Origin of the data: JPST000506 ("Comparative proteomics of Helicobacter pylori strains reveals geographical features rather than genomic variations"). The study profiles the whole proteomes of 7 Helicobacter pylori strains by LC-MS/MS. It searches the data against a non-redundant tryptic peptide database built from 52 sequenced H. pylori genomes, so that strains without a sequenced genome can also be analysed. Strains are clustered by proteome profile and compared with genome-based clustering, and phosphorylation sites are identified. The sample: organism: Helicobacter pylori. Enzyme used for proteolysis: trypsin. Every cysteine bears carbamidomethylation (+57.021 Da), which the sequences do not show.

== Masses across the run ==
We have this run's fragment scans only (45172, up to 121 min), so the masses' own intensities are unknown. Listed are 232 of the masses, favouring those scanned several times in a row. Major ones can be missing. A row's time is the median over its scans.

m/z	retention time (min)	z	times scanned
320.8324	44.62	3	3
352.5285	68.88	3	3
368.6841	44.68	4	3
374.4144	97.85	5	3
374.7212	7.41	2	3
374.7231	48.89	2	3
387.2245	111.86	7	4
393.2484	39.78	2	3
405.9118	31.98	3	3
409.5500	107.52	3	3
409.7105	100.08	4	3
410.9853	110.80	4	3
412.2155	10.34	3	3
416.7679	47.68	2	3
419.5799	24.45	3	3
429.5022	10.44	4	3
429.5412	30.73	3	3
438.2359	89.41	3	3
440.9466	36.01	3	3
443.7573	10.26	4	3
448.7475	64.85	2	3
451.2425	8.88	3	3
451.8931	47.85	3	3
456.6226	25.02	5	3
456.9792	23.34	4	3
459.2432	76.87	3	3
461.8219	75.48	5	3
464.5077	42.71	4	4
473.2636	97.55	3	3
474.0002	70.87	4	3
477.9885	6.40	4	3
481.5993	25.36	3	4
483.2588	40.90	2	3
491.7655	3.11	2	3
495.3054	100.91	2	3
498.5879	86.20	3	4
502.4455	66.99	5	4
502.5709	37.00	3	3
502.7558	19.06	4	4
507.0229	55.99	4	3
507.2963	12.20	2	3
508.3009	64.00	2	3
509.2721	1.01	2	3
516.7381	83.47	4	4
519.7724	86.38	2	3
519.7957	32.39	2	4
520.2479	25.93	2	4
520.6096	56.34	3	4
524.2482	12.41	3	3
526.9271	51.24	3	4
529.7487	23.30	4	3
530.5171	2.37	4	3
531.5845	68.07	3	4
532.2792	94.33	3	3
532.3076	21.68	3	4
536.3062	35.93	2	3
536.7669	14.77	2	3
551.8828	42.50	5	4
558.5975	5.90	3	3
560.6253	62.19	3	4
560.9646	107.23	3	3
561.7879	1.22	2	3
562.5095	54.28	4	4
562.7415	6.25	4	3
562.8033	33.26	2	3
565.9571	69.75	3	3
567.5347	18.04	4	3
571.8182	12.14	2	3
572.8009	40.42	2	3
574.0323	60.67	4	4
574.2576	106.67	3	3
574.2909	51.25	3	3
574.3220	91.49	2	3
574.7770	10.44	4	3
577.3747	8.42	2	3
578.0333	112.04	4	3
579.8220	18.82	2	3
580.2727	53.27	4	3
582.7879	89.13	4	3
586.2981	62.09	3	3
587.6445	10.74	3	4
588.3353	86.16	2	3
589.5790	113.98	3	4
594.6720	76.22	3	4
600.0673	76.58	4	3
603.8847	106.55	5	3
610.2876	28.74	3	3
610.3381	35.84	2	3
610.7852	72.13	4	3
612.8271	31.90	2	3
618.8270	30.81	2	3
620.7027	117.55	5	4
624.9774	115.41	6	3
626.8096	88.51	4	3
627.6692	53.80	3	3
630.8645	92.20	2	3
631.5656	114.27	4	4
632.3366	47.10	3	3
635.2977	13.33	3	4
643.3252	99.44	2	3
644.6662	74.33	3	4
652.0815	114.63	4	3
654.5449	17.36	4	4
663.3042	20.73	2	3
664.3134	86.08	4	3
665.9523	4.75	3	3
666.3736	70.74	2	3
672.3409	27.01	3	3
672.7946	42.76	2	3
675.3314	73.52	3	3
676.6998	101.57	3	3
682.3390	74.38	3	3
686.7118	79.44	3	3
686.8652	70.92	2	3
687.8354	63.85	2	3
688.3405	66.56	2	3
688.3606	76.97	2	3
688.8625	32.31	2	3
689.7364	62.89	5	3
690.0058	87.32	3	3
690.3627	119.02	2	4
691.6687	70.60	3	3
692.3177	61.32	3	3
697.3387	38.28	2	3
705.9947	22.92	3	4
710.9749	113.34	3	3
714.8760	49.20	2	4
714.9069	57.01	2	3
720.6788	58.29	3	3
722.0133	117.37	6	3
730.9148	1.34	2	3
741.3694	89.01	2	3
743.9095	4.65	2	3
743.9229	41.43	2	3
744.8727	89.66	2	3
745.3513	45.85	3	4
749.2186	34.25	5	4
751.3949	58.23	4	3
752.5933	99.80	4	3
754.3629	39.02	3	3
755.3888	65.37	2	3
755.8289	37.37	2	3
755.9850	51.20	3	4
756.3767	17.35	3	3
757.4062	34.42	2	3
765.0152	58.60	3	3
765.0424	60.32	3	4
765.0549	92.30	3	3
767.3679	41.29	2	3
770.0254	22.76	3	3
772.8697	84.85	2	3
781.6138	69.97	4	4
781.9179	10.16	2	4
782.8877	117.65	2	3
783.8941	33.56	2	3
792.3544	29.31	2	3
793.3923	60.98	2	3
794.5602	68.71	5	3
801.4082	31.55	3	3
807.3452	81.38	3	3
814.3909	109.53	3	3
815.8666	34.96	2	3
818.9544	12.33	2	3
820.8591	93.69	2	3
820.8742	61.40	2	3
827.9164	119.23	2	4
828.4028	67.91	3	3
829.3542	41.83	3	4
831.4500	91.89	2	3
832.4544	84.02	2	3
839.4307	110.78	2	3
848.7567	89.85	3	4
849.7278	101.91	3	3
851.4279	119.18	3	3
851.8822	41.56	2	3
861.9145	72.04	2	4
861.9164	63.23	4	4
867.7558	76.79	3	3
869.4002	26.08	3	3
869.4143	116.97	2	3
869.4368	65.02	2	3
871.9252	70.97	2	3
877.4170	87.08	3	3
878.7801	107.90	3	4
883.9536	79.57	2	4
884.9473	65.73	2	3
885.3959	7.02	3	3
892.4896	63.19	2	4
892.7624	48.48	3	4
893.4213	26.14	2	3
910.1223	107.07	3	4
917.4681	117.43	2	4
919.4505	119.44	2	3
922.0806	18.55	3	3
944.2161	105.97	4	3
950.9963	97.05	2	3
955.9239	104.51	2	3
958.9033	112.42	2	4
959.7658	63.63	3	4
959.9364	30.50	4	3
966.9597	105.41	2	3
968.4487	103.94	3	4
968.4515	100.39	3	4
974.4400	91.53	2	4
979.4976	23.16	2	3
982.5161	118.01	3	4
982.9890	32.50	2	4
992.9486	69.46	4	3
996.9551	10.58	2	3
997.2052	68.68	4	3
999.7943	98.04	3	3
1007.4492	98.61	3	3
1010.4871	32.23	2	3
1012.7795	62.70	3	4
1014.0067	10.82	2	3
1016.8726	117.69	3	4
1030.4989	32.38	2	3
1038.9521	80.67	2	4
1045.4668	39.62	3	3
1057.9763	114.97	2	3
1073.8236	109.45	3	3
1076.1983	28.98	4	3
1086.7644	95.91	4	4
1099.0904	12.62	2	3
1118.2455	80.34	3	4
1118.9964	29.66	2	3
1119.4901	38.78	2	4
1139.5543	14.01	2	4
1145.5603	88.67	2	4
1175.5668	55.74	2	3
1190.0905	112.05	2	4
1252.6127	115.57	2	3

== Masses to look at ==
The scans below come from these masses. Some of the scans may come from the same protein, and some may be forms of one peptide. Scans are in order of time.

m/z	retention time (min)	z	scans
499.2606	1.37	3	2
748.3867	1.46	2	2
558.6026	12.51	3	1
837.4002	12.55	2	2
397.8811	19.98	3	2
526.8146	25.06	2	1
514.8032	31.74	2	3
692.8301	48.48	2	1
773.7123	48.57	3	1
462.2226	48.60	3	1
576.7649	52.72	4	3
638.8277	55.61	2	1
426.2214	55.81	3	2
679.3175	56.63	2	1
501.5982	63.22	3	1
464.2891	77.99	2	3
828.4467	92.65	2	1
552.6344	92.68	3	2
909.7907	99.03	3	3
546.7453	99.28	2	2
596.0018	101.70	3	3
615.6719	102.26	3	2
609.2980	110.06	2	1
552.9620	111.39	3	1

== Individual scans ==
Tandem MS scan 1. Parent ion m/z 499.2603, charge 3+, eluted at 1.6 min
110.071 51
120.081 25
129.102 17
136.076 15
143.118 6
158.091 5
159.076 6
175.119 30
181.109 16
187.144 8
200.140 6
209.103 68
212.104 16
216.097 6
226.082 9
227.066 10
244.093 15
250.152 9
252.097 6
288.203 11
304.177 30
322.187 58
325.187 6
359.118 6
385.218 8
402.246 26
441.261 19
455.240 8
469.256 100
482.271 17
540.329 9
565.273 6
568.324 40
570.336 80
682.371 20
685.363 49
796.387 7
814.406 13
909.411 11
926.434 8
ID: HAIFVNEDAPNLR, probability 99%
Protein: 3-octaprenyl-4-hydroxybenzoate carboxy-lyase (ubiD, A0AAD1G3T4) (or a close relative)
Assignments:
469.256 b(4)
570.336 y(5)
209.103 b(2)
322.187 b(3)
110.071 H immonium
685.363 y(6)
568.324 b(5)
175.119 y(1)
304.177 b(3)-H2O
402.246 y(3)
120.081 F immonium
682.371 b(6)
441.261 a(4)
482.271 y(4)-NH3
212.104 int PN
181.109 a(2)
244.093 int NE
814.406 y(7)
288.203 y(2)
909.411 b(8)-NH3
540.329 a(5)
226.082 int NE-H2O
250.152 y(4)++
926.434 b(8)
385.218 y(3)-NH3
216.097 int NE-CO
325.187 int PNL
359.118 int NED
158.091 y(1)-NH3

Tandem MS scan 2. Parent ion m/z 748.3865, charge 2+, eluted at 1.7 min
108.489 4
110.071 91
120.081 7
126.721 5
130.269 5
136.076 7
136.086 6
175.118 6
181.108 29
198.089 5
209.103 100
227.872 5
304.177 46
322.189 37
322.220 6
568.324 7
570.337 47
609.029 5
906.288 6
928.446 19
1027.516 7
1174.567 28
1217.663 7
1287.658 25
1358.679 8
Same neutral mass as scan 1, at another charge and at about the same time. Shared peaks include that scan's b(2), b(3), b(5), y(1) and y(5).
ID: HAIFVNEDAPNLR, probability 99%
Protein: 3-octaprenyl-4-hydroxybenzoate carboxy-lyase (ubiD, A0AAD1G3T4) (or a close relative)
Assignments:
209.103 b(2)
110.071 H immonium
570.337 y(5)
304.177 b(3)-H2O
322.189 b(3)
181.108 a(2)
1174.567 y(10)
1287.658 y(11)
928.446 y(8)
568.324 b(5)
120.081 F immonium
1027.516 y(9)
175.118 y(1)

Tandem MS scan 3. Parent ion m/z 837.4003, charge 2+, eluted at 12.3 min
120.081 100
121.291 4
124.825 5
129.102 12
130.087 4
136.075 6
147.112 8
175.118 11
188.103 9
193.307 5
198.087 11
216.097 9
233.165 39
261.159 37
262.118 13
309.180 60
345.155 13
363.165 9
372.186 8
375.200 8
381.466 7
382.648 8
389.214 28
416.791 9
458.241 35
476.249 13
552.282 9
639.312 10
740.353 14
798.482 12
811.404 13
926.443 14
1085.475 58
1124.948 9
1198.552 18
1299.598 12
ID: IFNTICNATSYNQK, probability 99%
Protein: 4-hydroxy-3-methylbut-2-enyl diphosphate reductase (ispH, P65185)
Assignments:
120.081 F immonium
1085.475 y(9)
233.165 a(2)
261.159 b(2)
458.241 b(4)-H2O
389.214 y(3)
1198.552 y(10)
740.353 y(6)
345.155 int FNT-H2O
476.249 b(4)
262.118 int FN
811.404 y(7)
1299.598 y(11)
129.102 y(1)-H2O
198.087 int NT-H2O
639.312 y(5)
552.282 y(4)
363.165 int FNT
216.097 int NT
188.103 int NT-CO
375.200 b(3)
147.112 y(1)
372.186 y(3)-NH3
136.075 Y immonium
130.087 y(1)-NH3

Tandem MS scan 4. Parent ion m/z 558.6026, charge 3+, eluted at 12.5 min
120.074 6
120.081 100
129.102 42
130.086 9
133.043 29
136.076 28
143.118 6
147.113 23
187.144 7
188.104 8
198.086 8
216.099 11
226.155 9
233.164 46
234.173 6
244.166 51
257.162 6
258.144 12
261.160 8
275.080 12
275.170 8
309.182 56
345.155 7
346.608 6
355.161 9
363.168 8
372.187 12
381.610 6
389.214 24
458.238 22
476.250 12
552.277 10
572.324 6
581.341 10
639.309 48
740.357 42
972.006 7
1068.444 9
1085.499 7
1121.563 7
The same neutral mass as scan 3, in a different charge state and at about the same time. Shared peaks include scan 3's b(2), b(4), y(1), y(3), y(4), y(5) and y(6).
ID: IFNTICNATSYNQK, probability 99%
Protein: 4-hydroxy-3-methylbut-2-enyl diphosphate reductase (ispH, P65185)
Assignments:
120.081 F immonium
639.309 y(5)
233.164 a(2)
740.357 y(6)
129.102 y(1)-H2O
133.043 C(cam) immonium
136.076 Y immonium
389.214 y(3)
147.113 y(1)
458.238 b(4)-H2O
476.250 b(4)
372.187 y(3)-NH3
258.144 y(2)-NH3
275.080 int CN
216.099 int NT
552.277 y(4)
1068.444 y(9)-NH3
130.086 y(1)-NH3
188.104 int NT-CO
275.170 y(2)
198.086 int NT-H2O
363.168 int FNT
261.160 b(2)
345.155 int FNT-H2O
257.162 y(2)-H2O

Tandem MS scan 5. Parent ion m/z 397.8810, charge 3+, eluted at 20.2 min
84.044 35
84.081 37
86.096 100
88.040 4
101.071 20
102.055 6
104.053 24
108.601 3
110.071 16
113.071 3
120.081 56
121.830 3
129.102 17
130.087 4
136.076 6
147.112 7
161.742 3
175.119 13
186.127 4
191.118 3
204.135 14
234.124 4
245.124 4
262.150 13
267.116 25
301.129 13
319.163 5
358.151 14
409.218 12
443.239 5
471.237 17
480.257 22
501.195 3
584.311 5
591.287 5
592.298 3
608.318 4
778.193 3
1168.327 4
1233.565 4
ID: YHGLIQAFSR, probability 99%
Protein: Type I restriction enzyme endonuclease subunit (HK440_03370, A0AAE7ANQ1)
Assignments:
86.096 L/I immonium
120.081 F immonium
84.044 Q-NH3 immonium
480.257 y(4)
101.071 Q immonium
471.237 b(4)
110.071 H immonium
358.151 b(3)
301.129 b(2)
175.119 y(1)
262.150 y(2)
409.218 y(3)
136.076 Y immonium
591.287 y(5)-NH3
584.311 b(5)
443.239 a(4)
608.318 y(5)
245.124 y(2)-NH3

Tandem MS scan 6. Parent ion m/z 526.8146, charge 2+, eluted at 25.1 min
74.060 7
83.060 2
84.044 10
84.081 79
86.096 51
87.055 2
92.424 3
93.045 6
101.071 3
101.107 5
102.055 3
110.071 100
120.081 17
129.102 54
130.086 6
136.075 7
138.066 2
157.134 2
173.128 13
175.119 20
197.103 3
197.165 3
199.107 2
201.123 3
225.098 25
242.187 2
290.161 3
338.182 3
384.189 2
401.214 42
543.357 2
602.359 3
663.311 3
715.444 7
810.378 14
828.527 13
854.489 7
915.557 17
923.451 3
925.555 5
ID: HSLLNVLTR, probability 99%
Protein: Type I restriction enzyme endonuclease subunit (HK440_03370, A0AAE7ANQ1)
Assignments:
110.071 H immonium
86.096 L/I immonium
225.098 b(2)
175.119 y(1)
915.557 y(8)
173.128 int SL-CO
828.527 y(7)
715.444 y(6)
74.060 T immonium
201.123 int SL
602.359 y(5)
197.103 a(2)
338.182 b(3)
87.055 N immonium

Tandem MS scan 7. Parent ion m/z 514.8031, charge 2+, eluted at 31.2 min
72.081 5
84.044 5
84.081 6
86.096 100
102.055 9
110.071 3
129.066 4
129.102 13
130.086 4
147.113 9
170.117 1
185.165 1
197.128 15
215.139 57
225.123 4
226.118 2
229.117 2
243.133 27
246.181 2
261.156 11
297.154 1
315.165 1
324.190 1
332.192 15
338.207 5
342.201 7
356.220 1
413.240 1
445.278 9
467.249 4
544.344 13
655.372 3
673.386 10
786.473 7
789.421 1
ID: EILEVIANK, probability 99%
Protein: DUF1104 domain-containing protein (F7218_07565, A0A7K1P2U7)
Assignments:
86.096 L/I immonium
215.139 a(2)
243.133 b(2)
332.192 y(3)
129.102 y(1)-H2O
544.344 y(5)
261.156 y(2)
673.386 y(6)
445.278 y(4)
102.055 a(1)
147.113 y(1)
786.473 y(7)
342.201 int LEV
84.081 K-NH3 immonium
338.207 b(3)-H2O
72.081 V immonium
84.044 E-H2O immonium
130.086 y(1)-NH3
225.123 b(2)-H2O
467.249 b(4)-H2O
655.372 y(6)-H2O
229.117 int EV
315.165 y(3)-NH3
413.240 int EVIA
324.190 int LEV-H2O
356.220 b(3)

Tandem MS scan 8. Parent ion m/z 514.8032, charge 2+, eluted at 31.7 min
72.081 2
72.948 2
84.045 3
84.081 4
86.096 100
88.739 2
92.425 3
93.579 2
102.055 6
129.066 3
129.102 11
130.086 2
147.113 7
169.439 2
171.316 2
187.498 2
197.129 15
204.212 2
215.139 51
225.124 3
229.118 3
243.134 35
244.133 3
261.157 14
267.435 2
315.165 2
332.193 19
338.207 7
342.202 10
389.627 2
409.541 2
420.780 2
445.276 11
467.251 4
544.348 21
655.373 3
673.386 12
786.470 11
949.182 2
Same precursor as scan 7. Shared peaks include scan 7's b(2), y(1), y(2), y(3), y(4), y(5), y(6) and y(7).
ID: EILEVIANK, probability 99%
Protein: DUF1104 domain-containing protein (F7218_07565, A0A7K1P2U7)
Assignments:
86.096 L/I immonium
215.139 a(2)
243.134 b(2)
544.348 y(5)
332.193 y(3)
261.157 y(2)
673.386 y(6)
445.276 y(4)
129.102 y(1)-H2O
786.470 y(7)
342.202 int LEV
147.113 y(1)
338.207 b(3)-H2O
102.055 a(1)
84.081 K-NH3 immonium
467.251 b(4)-H2O
84.045 E-H2O immonium
655.373 y(6)-H2O
225.124 b(2)-H2O
229.118 int EV
315.165 y(3)-NH3
130.086 y(1)-NH3
72.081 V immonium

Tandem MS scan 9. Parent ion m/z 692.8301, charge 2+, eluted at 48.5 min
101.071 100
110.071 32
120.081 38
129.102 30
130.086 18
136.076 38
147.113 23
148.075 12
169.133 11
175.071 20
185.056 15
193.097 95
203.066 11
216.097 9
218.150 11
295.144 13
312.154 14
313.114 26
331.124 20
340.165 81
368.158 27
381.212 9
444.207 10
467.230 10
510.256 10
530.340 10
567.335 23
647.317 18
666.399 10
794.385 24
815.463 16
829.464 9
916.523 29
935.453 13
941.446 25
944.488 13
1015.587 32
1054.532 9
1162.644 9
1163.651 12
ID: DSQLFFHEYAK, probability 99%
Protein: 3-octaprenyl-4-hydroxybenzoate carboxy-lyase (ubiD, A0AAD1G3T4) (or a close relative)
Assignments:
101.071 Q immonium
120.081 F immonium
136.076 Y immonium
110.071 H immonium
129.102 y(1)-H2O
313.114 b(3)-H2O
941.446 y(7)
794.385 y(6)
147.113 y(1)
175.071 a(2)
331.124 b(3)
647.317 y(5)
130.086 y(1)-NH3
185.056 b(2)-H2O
218.150 y(2)
203.066 b(2)
444.207 b(4)
510.256 y(4)
381.212 y(3)
1054.532 y(8)

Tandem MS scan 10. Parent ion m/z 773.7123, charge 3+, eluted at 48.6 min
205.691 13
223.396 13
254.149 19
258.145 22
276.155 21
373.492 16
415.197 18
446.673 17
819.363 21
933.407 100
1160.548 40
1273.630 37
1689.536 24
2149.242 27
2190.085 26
ID: REEEFQNIIEENRLNEEK, probability 90%
Protein: a variant or close relative of Type I restriction enzyme endonuclease subunit (HK440_03370, A0AAE7ANQ1)
Assignments:
933.407 b(7)
1160.548 y(9)
1273.630 y(10)
258.145 y(2)-H2O
819.363 b(6)
276.155 y(2)
415.197 b(3)

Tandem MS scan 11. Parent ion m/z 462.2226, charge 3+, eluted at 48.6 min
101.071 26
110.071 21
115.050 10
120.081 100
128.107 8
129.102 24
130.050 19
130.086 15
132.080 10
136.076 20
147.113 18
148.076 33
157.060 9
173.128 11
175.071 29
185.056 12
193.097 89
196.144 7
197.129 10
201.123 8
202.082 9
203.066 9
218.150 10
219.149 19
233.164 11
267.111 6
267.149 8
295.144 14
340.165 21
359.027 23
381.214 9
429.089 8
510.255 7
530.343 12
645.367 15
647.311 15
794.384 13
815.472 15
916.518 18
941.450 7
The same neutral mass as scan 9, at another charge and at about the same time. Shared peaks include that scan's b(2), y(1), y(2), y(3), y(4), y(5), y(6) and y(7).
ID: DSQLFFHEYAK, probability 99%
Protein: 3-octaprenyl-4-hydroxybenzoate carboxy-lyase (ubiD, A0AAD1G3T4) (or a close relative)
Assignments:
120.081 F immonium
175.071 a(2)
101.071 Q immonium
129.102 y(1)-H2O
110.071 H immonium
136.076 Y immonium
147.113 y(1)
130.086 y(1)-NH3
647.311 y(5)
295.144 int FF
794.384 y(6)
185.056 b(2)-H2O
218.150 y(2)
381.214 y(3)
203.066 b(2)
201.123 y(2)-NH3
267.149 int FF-CO
941.450 y(7)
510.255 y(4)
267.111 int HE

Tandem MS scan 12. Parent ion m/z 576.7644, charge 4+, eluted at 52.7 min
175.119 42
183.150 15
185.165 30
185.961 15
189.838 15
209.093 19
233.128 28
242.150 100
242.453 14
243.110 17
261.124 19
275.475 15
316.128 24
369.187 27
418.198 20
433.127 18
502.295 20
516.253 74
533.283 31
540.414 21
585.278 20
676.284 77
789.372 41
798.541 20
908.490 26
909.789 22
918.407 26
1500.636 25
ID: none found

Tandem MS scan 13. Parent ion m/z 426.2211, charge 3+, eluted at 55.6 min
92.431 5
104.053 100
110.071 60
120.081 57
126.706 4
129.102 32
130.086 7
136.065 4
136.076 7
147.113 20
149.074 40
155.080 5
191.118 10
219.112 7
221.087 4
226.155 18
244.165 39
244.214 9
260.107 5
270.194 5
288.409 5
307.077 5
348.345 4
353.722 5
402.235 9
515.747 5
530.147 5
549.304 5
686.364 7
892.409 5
ID: MQAFLHFSAPK, probability 99%
Protein: 3-octaprenyl-4-hydroxybenzoate carboxy-lyase (ubiD, A0AAD1G3T4)
Assignments:
104.053 M immonium
110.071 H immonium
120.081 F immonium
244.165 y(2)
129.102 y(1)-H2O
147.113 y(1)
226.155 y(2)-H2O
191.118 int AF-CO
402.235 y(4)
130.086 y(1)-NH3
219.112 int AF
686.364 y(6)
260.107 b(2)
549.304 y(5)

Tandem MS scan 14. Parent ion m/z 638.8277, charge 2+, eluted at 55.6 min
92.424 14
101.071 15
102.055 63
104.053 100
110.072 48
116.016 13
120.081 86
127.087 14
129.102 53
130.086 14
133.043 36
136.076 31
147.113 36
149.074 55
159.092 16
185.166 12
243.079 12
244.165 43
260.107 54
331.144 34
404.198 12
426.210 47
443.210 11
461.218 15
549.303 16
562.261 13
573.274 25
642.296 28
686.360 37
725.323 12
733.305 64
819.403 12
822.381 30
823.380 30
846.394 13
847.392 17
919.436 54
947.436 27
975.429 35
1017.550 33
Same neutral mass as scan 13, in a different charge state and at about the same time. The peaks in common include scan 13's b(2), y(1), y(2), y(5) and y(6).
ID: MQAFLHFSAPK, probability 99%
Protein: 3-octaprenyl-4-hydroxybenzoate carboxy-lyase (ubiD, A0AAD1G3T4)
Assignments:
104.053 M immonium
120.081 F immonium
260.107 b(2)
129.102 y(1)-H2O
110.072 H immonium
244.165 y(2)
686.360 y(6)
147.113 y(1)
331.144 b(3)
1017.550 y(9)
549.303 y(5)
101.071 Q immonium
130.086 y(1)-NH3
243.079 b(2)-NH3

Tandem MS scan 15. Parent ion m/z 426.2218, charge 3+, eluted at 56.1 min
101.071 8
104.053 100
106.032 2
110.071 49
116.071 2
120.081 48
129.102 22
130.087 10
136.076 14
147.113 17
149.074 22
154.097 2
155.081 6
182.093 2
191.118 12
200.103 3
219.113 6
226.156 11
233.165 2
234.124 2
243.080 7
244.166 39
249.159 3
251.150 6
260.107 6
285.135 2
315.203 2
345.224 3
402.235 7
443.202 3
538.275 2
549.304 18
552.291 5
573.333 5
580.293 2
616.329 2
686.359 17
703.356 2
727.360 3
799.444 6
Same precursor as scan 13. The peaks in common include scan 13's b(2), y(1), y(2), y(4), y(5) and y(6).
ID: MQAFLHFSAPK, probability 99%
Protein: 3-octaprenyl-4-hydroxybenzoate carboxy-lyase (ubiD, A0AAD1G3T4)
Assignments:
104.053 M immonium
110.071 H immonium
120.081 F immonium
244.166 y(2)
129.102 y(1)-H2O
549.304 y(5)
147.113 y(1)
686.359 y(6)
191.118 int AF-CO
226.156 y(2)-H2O
130.087 y(1)-NH3
101.071 Q immonium
402.235 y(4)
243.080 b(2)-NH3
799.444 y(7)
251.150 int LH
219.113 int AF
260.107 b(2)
200.103 int QA
443.202 int HFSA
285.135 int HF
315.203 y(3)

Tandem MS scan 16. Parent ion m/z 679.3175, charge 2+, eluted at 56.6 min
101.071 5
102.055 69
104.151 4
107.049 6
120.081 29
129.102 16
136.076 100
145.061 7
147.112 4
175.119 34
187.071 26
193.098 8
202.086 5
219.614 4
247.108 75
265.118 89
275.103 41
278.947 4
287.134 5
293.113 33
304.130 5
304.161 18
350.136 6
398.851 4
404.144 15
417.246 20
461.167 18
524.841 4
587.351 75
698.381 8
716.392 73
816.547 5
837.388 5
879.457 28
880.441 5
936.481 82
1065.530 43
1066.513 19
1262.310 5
ID: EYEGYEGLIER, probability 99%
Protein: Type I restriction enzyme endonuclease subunit (HK440_03370, A0AAE7ANQ1)
Assignments:
136.076 Y immonium
265.118 a(2)
936.481 y(8)
587.351 y(5)
716.392 y(6)
102.055 a(1)
1065.530 y(9)
275.103 b(2)-H2O
175.119 y(1)
293.113 b(2)
879.457 y(7)
187.071 int EG
417.246 y(3)
304.161 y(2)
461.167 b(4)-H2O
404.144 b(3)-H2O
698.381 y(6)-H2O
350.136 int YEG
287.134 y(2)-NH3

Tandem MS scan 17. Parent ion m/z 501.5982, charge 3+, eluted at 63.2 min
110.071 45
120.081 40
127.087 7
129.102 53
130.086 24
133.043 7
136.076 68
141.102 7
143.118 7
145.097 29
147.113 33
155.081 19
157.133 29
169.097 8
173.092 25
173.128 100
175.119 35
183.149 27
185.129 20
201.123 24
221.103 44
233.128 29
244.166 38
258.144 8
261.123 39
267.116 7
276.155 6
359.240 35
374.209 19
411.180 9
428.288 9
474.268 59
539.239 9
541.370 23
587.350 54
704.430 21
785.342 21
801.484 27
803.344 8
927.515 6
ID: CLHQYTIIDAIR, probability 99%
Protein: Type I restriction enzyme endonuclease subunit (HK440_03370, A0AAE7ANQ1)
Assignments:
136.076 Y immonium
474.268 y(4)
587.350 y(5)
110.071 H immonium
359.240 y(3)
175.119 y(1)
801.484 y(7)
785.342 b(6)-H2O
539.239 b(4)
411.180 b(3)
803.344 b(6)
133.043 a(1)

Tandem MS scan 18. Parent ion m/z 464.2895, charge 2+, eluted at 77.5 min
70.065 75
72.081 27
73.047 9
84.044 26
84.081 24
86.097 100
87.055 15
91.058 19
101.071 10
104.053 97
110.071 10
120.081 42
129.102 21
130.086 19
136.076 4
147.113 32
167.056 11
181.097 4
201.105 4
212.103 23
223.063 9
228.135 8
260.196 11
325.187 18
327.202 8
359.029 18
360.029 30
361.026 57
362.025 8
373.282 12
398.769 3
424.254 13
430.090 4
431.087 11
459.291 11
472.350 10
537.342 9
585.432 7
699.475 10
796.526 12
ID: MPNIVLLK, probability 99%
Protein: 3-octaprenyl-4-hydroxybenzoate carboxy-lyase (ubiD, A0AAD1G3T4)
Assignments:
86.097 L/I immonium
104.053 M immonium
70.065 P immonium
147.113 y(1)
72.081 V immonium
84.081 K-NH3 immonium
212.103 int PN
129.102 y(1)-H2O
130.086 y(1)-NH3
325.187 int PNI
87.055 N immonium
424.254 int PNIV
373.282 y(3)
796.526 y(7)
260.196 y(2)
699.475 y(6)
472.350 y(4)
537.342 int PNIVL
327.202 int NIV
228.135 int NI
585.432 y(5)
201.105 a(2)
398.769 y(7)++

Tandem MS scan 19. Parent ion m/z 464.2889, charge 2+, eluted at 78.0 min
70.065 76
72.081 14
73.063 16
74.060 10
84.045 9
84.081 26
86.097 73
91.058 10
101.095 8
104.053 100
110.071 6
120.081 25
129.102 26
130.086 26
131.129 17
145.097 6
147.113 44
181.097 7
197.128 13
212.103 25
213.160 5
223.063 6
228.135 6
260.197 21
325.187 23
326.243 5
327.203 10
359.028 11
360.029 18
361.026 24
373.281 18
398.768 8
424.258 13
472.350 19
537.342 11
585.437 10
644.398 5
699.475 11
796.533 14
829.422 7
The same precursor as scan 18. The peaks in common include that scan's y(1), y(2), y(3), y(4), y(5), y(6), y(7) and y(7)++.
ID: MPNIVLLK, probability 99%
Protein: 3-octaprenyl-4-hydroxybenzoate carboxy-lyase (ubiD, A0AAD1G3T4)
Assignments:
104.053 M immonium
70.065 P immonium
86.097 L/I immonium
147.113 y(1)
129.102 y(1)-H2O
84.081 K-NH3 immonium
130.086 y(1)-NH3
212.103 int PN
325.187 int PNI
260.197 y(2)
472.350 y(4)
373.281 y(3)
796.533 y(7)
72.081 V immonium
424.258 int PNIV
537.342 int PNIVL
699.475 y(6)
327.203 int NIV
585.437 y(5)
398.768 y(7)++
228.135 int NI
326.243 int IVL
213.160 int IV

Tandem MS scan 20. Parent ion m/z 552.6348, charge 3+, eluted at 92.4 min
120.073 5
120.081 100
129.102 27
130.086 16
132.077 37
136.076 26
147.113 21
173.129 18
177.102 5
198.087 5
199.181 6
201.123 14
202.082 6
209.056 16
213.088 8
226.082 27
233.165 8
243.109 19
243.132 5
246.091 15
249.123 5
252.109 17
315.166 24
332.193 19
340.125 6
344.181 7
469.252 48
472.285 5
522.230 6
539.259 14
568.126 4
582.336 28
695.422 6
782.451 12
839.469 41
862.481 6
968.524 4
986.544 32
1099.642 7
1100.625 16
ID: NQNSLIFGSLIHNAK, probability 99%
Protein: 4-hydroxy-3-methylbut-2-enyl diphosphate reductase (ispH, P65185)
Assignments:
120.081 F immonium
469.252 y(4)
839.469 y(8)
986.544 y(9)
582.336 y(5)
129.102 y(1)-H2O
226.082 b(2)-NH3
315.166 y(3)-NH3
147.113 y(1)
243.109 b(2)
332.193 y(3)
252.109 int HN
130.086 y(1)-NH3
539.259 b(5)-H2O
201.123 y(2)-NH3
782.451 y(7)
202.082 int NS
340.125 b(3)-NH3
695.422 y(6)
968.524 y(9)-H2O

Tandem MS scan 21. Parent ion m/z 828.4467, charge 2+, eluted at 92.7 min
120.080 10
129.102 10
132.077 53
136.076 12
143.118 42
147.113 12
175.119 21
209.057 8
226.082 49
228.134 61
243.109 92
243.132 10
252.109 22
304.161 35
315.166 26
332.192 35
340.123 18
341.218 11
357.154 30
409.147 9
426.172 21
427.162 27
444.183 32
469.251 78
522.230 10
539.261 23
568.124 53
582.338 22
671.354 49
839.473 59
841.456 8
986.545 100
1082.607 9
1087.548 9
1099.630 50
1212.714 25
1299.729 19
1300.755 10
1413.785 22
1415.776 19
Same neutral mass as scan 20, at another charge and at about the same time. Shared peaks include scan 20's b(2), y(1), y(3), y(4), y(5), y(8) and y(9).
ID: NQNSLIFGSLIHNAK, probability 99%
Protein: 4-hydroxy-3-methylbut-2-enyl diphosphate reductase (ispH, P65185)
Assignments:
986.545 y(9)
243.109 b(2)
469.251 y(4)
839.473 y(8)
1099.630 y(10)
226.082 b(2)-NH3
332.192 y(3)
444.183 b(4)
357.154 b(3)
427.162 b(4)-NH3
315.166 y(3)-NH3
1212.714 y(11)
539.261 b(5)-H2O
582.338 y(5)
252.109 int HN
1413.785 y(13)
426.172 b(4)-H2O
1299.729 y(12)
340.123 b(3)-NH3
147.113 y(1)
129.102 y(1)-H2O
120.080 F immonium
1082.607 y(10)-NH3

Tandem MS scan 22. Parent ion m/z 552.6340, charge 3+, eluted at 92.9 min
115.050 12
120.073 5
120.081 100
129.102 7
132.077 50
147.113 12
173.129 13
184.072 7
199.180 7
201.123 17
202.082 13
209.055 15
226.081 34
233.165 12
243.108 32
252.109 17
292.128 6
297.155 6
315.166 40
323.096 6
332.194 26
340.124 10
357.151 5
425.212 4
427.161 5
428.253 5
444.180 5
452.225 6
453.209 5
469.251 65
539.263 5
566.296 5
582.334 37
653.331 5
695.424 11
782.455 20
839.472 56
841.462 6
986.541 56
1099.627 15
The same neutral mass as scan 21, at another charge and at about the same time. The peaks in common include scan 21's b(4), y(1), y(3), y(4), y(5), y(8), y(9) and y(10).
ID: NQNSLIFGSLIHNAK, probability 99%
Protein: 4-hydroxy-3-methylbut-2-enyl diphosphate reductase (ispH, P65185)
Assignments:
120.081 F immonium
469.251 y(4)
986.541 y(9)
839.472 y(8)
315.166 y(3)-NH3
582.334 y(5)
226.081 b(2)-NH3
243.108 b(2)
332.194 y(3)
782.455 y(7)
201.123 y(2)-NH3
252.109 int HN
1099.627 y(10)
202.082 int NS
147.113 y(1)
695.424 y(6)
340.124 b(3)-NH3
129.102 y(1)-H2O
184.072 int NS-H2O
452.225 y(4)-NH3
292.128 int FGS
357.151 b(3)
653.331 b(6)-NH3
444.180 b(4)
427.161 b(4)-NH3

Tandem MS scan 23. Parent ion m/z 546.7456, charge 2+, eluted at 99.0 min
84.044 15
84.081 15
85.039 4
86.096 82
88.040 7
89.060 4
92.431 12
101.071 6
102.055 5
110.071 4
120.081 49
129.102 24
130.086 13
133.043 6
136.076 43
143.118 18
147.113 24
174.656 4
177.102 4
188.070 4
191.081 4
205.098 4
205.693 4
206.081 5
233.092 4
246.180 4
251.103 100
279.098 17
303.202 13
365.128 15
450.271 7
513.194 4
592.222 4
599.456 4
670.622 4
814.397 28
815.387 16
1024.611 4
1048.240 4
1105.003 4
ID: DYGFCFGVK, probability 99%
Protein: 4-hydroxy-3-methylbut-2-enyl diphosphate reductase (ispH, P65185)
Assignments:
251.103 a(2)
120.081 F immonium
136.076 Y immonium
814.397 y(7)
147.113 y(1)
129.102 y(1)-H2O
279.098 b(2)
365.128 int GFC
84.081 K-NH3 immonium
130.086 y(1)-NH3
303.202 y(3)
450.271 y(4)
88.040 a(1)
133.043 C(cam) immonium
246.180 y(2)
205.098 int GF
177.102 int GF-CO

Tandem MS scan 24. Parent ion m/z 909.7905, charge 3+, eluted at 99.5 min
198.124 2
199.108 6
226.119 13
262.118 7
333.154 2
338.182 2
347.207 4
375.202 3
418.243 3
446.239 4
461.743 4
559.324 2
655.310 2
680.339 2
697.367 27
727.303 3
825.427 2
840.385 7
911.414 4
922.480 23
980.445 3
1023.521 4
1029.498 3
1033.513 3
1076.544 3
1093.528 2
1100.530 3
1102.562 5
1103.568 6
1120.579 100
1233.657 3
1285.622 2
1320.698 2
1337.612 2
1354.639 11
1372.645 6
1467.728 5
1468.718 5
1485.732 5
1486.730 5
ID: no peptide assigned

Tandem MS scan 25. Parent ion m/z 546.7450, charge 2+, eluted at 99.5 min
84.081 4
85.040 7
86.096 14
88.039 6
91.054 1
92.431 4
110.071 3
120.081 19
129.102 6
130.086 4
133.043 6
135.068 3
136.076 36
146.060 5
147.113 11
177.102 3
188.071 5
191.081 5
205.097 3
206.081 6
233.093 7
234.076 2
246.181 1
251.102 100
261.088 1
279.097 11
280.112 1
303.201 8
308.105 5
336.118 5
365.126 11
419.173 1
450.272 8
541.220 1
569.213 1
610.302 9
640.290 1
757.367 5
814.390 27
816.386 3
The same precursor as scan 23. Shared peaks include that scan's b(2), y(1), y(2), y(3), y(4) and y(7).
ID: DYGFCFGVK, probability 99%
Protein: 4-hydroxy-3-methylbut-2-enyl diphosphate reductase (ispH, P65185)
Assignments:
251.102 a(2)
136.076 Y immonium
814.390 y(7)
120.081 F immonium
365.126 int GFC
147.113 y(1)
279.097 b(2)
610.302 y(5)
303.201 y(3)
450.272 y(4)
133.043 C(cam) immonium
129.102 y(1)-H2O
88.039 a(1)
308.105 int FC
336.118 b(3)
757.367 y(6)
84.081 K-NH3 immonium
130.086 y(1)-NH3
177.102 int GF-CO
205.097 int GF
280.112 int FC-CO
246.181 y(2)
261.088 b(2)-H2O

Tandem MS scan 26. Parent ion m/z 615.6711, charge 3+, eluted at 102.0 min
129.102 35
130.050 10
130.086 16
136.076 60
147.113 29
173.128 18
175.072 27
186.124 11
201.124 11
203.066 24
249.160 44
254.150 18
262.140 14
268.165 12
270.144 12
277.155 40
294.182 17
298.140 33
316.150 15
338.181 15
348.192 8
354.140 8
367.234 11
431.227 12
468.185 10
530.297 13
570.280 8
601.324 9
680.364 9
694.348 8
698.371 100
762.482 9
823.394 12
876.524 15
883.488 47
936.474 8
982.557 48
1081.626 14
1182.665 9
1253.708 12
ID: DSIYLATVVGKPPLEDK, probability 99%
Protein: 3-octaprenyl-4-hydroxybenzoate carboxy-lyase (ubiD, A0AAD1G3T4) (or a close relative)
Assignments:
698.371 y(6)
136.076 Y immonium
982.557 y(9)
883.488 y(8)
249.160 int IY-CO
277.155 int IY
129.102 y(1)-H2O
298.140 b(3)-H2O
147.113 y(1)
175.072 a(2)
203.066 b(2)
173.128 int SI-CO
130.086 y(1)-NH3
316.150 b(3)
262.140 y(2)
1081.626 y(10)
1253.708 y(12)
186.124 int GK
201.124 int SI
1182.665 y(11)
680.364 y(6)-H2O
601.324 y(5)
348.192 int YLA

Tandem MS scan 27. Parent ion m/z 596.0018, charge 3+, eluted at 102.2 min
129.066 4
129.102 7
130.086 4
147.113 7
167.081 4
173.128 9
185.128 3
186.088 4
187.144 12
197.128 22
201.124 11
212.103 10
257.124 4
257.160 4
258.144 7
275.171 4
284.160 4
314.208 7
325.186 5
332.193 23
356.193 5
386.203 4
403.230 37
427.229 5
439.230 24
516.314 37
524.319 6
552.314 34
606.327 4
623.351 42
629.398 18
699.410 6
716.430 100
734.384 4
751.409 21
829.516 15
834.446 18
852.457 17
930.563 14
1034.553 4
ID: AFIALLEKQGYEFKK picked at isotope +1, probability 50%; LSEQKLSEQKPLEQK picked at isotope +1, probability 10%; anything else, probability 40%
Protein: a variant or close relative of Type I restriction enzyme endonuclease subunit (HK440_03370, A0AAE7ANQ1), if the peptide is right
Assignments for the leading candidate:
403.230 b(4)
516.314 b(5)
332.193 b(3)
629.398 b(6)
129.102 y(1)-H2O
147.113 y(1)
386.203 y(6)++
130.086 y(1)-NH3

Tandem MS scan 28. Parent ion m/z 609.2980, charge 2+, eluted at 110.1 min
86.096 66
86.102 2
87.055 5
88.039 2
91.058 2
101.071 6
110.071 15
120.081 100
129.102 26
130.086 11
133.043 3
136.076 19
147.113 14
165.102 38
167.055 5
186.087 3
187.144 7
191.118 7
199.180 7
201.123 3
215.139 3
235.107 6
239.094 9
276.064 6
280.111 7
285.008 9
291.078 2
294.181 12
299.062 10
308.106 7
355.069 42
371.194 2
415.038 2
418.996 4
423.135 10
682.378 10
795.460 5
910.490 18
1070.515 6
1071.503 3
ID: FCDLTSSIFK, probability 99%
Protein: Type I restriction enzyme endonuclease subunit (HK440_03370, A0AAE7ANQ1)
Assignments:
120.081 F immonium
86.096 L/I immonium
129.102 y(1)-H2O
910.490 y(8)
147.113 y(1)
294.181 y(2)
130.086 y(1)-NH3
682.378 y(6)
423.135 b(3)
280.111 a(2)
308.106 b(2)
187.144 int LT-CO
276.064 int CD
1070.515 y(9)
795.460 y(7)
215.139 int LT
201.123 int SI
133.043 C(cam) immonium
88.039 D immonium

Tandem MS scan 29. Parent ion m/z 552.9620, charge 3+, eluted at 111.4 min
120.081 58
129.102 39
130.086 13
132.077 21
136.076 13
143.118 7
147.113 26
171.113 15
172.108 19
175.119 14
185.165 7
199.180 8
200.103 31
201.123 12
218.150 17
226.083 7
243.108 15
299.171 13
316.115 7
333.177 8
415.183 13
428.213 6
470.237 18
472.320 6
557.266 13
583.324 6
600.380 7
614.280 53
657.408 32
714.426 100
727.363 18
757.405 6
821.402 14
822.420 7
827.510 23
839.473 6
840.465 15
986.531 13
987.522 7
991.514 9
Compared with scan 20, this peptide measures about 0.98 Da heavier. Shared peaks include that scan's b(2) and y(1). Shifted by that mass: scan 20's y(3) to 333.177, y(4) to 470.237, y(5) to 583.324, y(8) to 840.465, y(9) to 987.522.
ID: NQNSLIFGSLIHN[Deamidated]AK, probability 99%
Protein: 4-hydroxy-3-methylbut-2-enyl diphosphate reductase (ispH, P65185)
Assignments:
120.081 F immonium
129.102 y(1)-H2O
147.113 y(1)
470.237 y(4)
218.150 y(2)
243.108 b(2)
840.465 y(8)
557.266 b(5)
130.086 y(1)-NH3
201.123 y(2)-NH3
333.177 y(3)
226.083 b(2)-NH3
987.522 y(9)
583.324 y(5)

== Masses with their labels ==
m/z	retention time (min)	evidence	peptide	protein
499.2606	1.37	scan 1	HAIFVNEDAPNLR	ubiD (or a close relative)
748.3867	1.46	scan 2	HAIFVNEDAPNLR	ubiD (or a close relative)
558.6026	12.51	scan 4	IFNTICNATSYNQK	ispH
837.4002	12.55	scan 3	IFNTICNATSYNQK	ispH
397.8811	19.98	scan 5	YHGLIQAFSR	Type I restriction enzyme endonuclease subunit (A0AAE7ANQ1)
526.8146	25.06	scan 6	HSLLNVLTR	Type I restriction enzyme endonuclease subunit (A0AAE7ANQ1)
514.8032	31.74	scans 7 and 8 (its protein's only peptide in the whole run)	EILEVIANK	DUF1104 domain-containing protein (A0A7K1P2U7) (rests on one peptide)
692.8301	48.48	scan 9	DSQLFFHEYAK	ubiD (or a close relative)
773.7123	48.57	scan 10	REEEFQNIIEENRLNEEK	a variant or close relative of Type I restriction enzyme endonuclease subunit (A0AAE7ANQ1)
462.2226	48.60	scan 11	DSQLFFHEYAK	ubiD (or a close relative)
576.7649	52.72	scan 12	unlabelled	-
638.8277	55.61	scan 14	MQAFLHFSAPK	ubiD
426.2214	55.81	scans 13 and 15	MQAFLHFSAPK	ubiD
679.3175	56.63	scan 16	EYEGYEGLIER	Type I restriction enzyme endonuclease subunit (A0AAE7ANQ1)
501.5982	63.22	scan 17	CLHQYTIIDAIR	Type I restriction enzyme endonuclease subunit (A0AAE7ANQ1)
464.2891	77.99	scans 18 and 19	MPNIVLLK	ubiD
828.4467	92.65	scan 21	NQNSLIFGSLIHNAK	ispH
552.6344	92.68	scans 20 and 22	NQNSLIFGSLIHNAK	ispH
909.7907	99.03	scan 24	unlabelled	-
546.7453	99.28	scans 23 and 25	DYGFCFGVK	ispH
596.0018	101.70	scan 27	AFIALLEKQGYEFKK picked at isotope +1 (only a guess)	a variant or close relative of Type I restriction enzyme endonuclease subunit (A0AAE7ANQ1), if the peptide is right
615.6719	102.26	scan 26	DSIYLATVVGKPPLEDK	ubiD (or a close relative)
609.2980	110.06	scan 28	FCDLTSSIFK	Type I restriction enzyme endonuclease subunit (A0AAE7ANQ1)
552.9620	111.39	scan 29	NQNSLIFGSLIHN[Deamidated]AK	ispH

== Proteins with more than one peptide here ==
- Scans 1, 2, 9, 11, 13, 14, 15, 18, 19 and 26: 5 peptides of 3-octaprenyl-4-hydroxybenzoate carboxy-lyase (ubiD, A0AAD1G3T4). These scans cover residues 90-100, 195-205, 309-325, 391-403 and 473-480 of its 616 residues. 3 of the peptides could also come from a close relative.
- Scans 3, 4, 20, 21, 22, 23, 25 and 29: 3 peptides of 4-hydroxy-3-methylbut-2-enyl diphosphate reductase (ispH, P65185). These scans cover residues 8-16, 25-39 and 181-194 of its 274 residues.
- Scans 5, 6, 10, 16, 17 and 28: 6 peptides of Type I restriction enzyme endonuclease subunit (HK440_03370, A0AAE7ANQ1) or of its close relatives. Scan 27 may belong here too.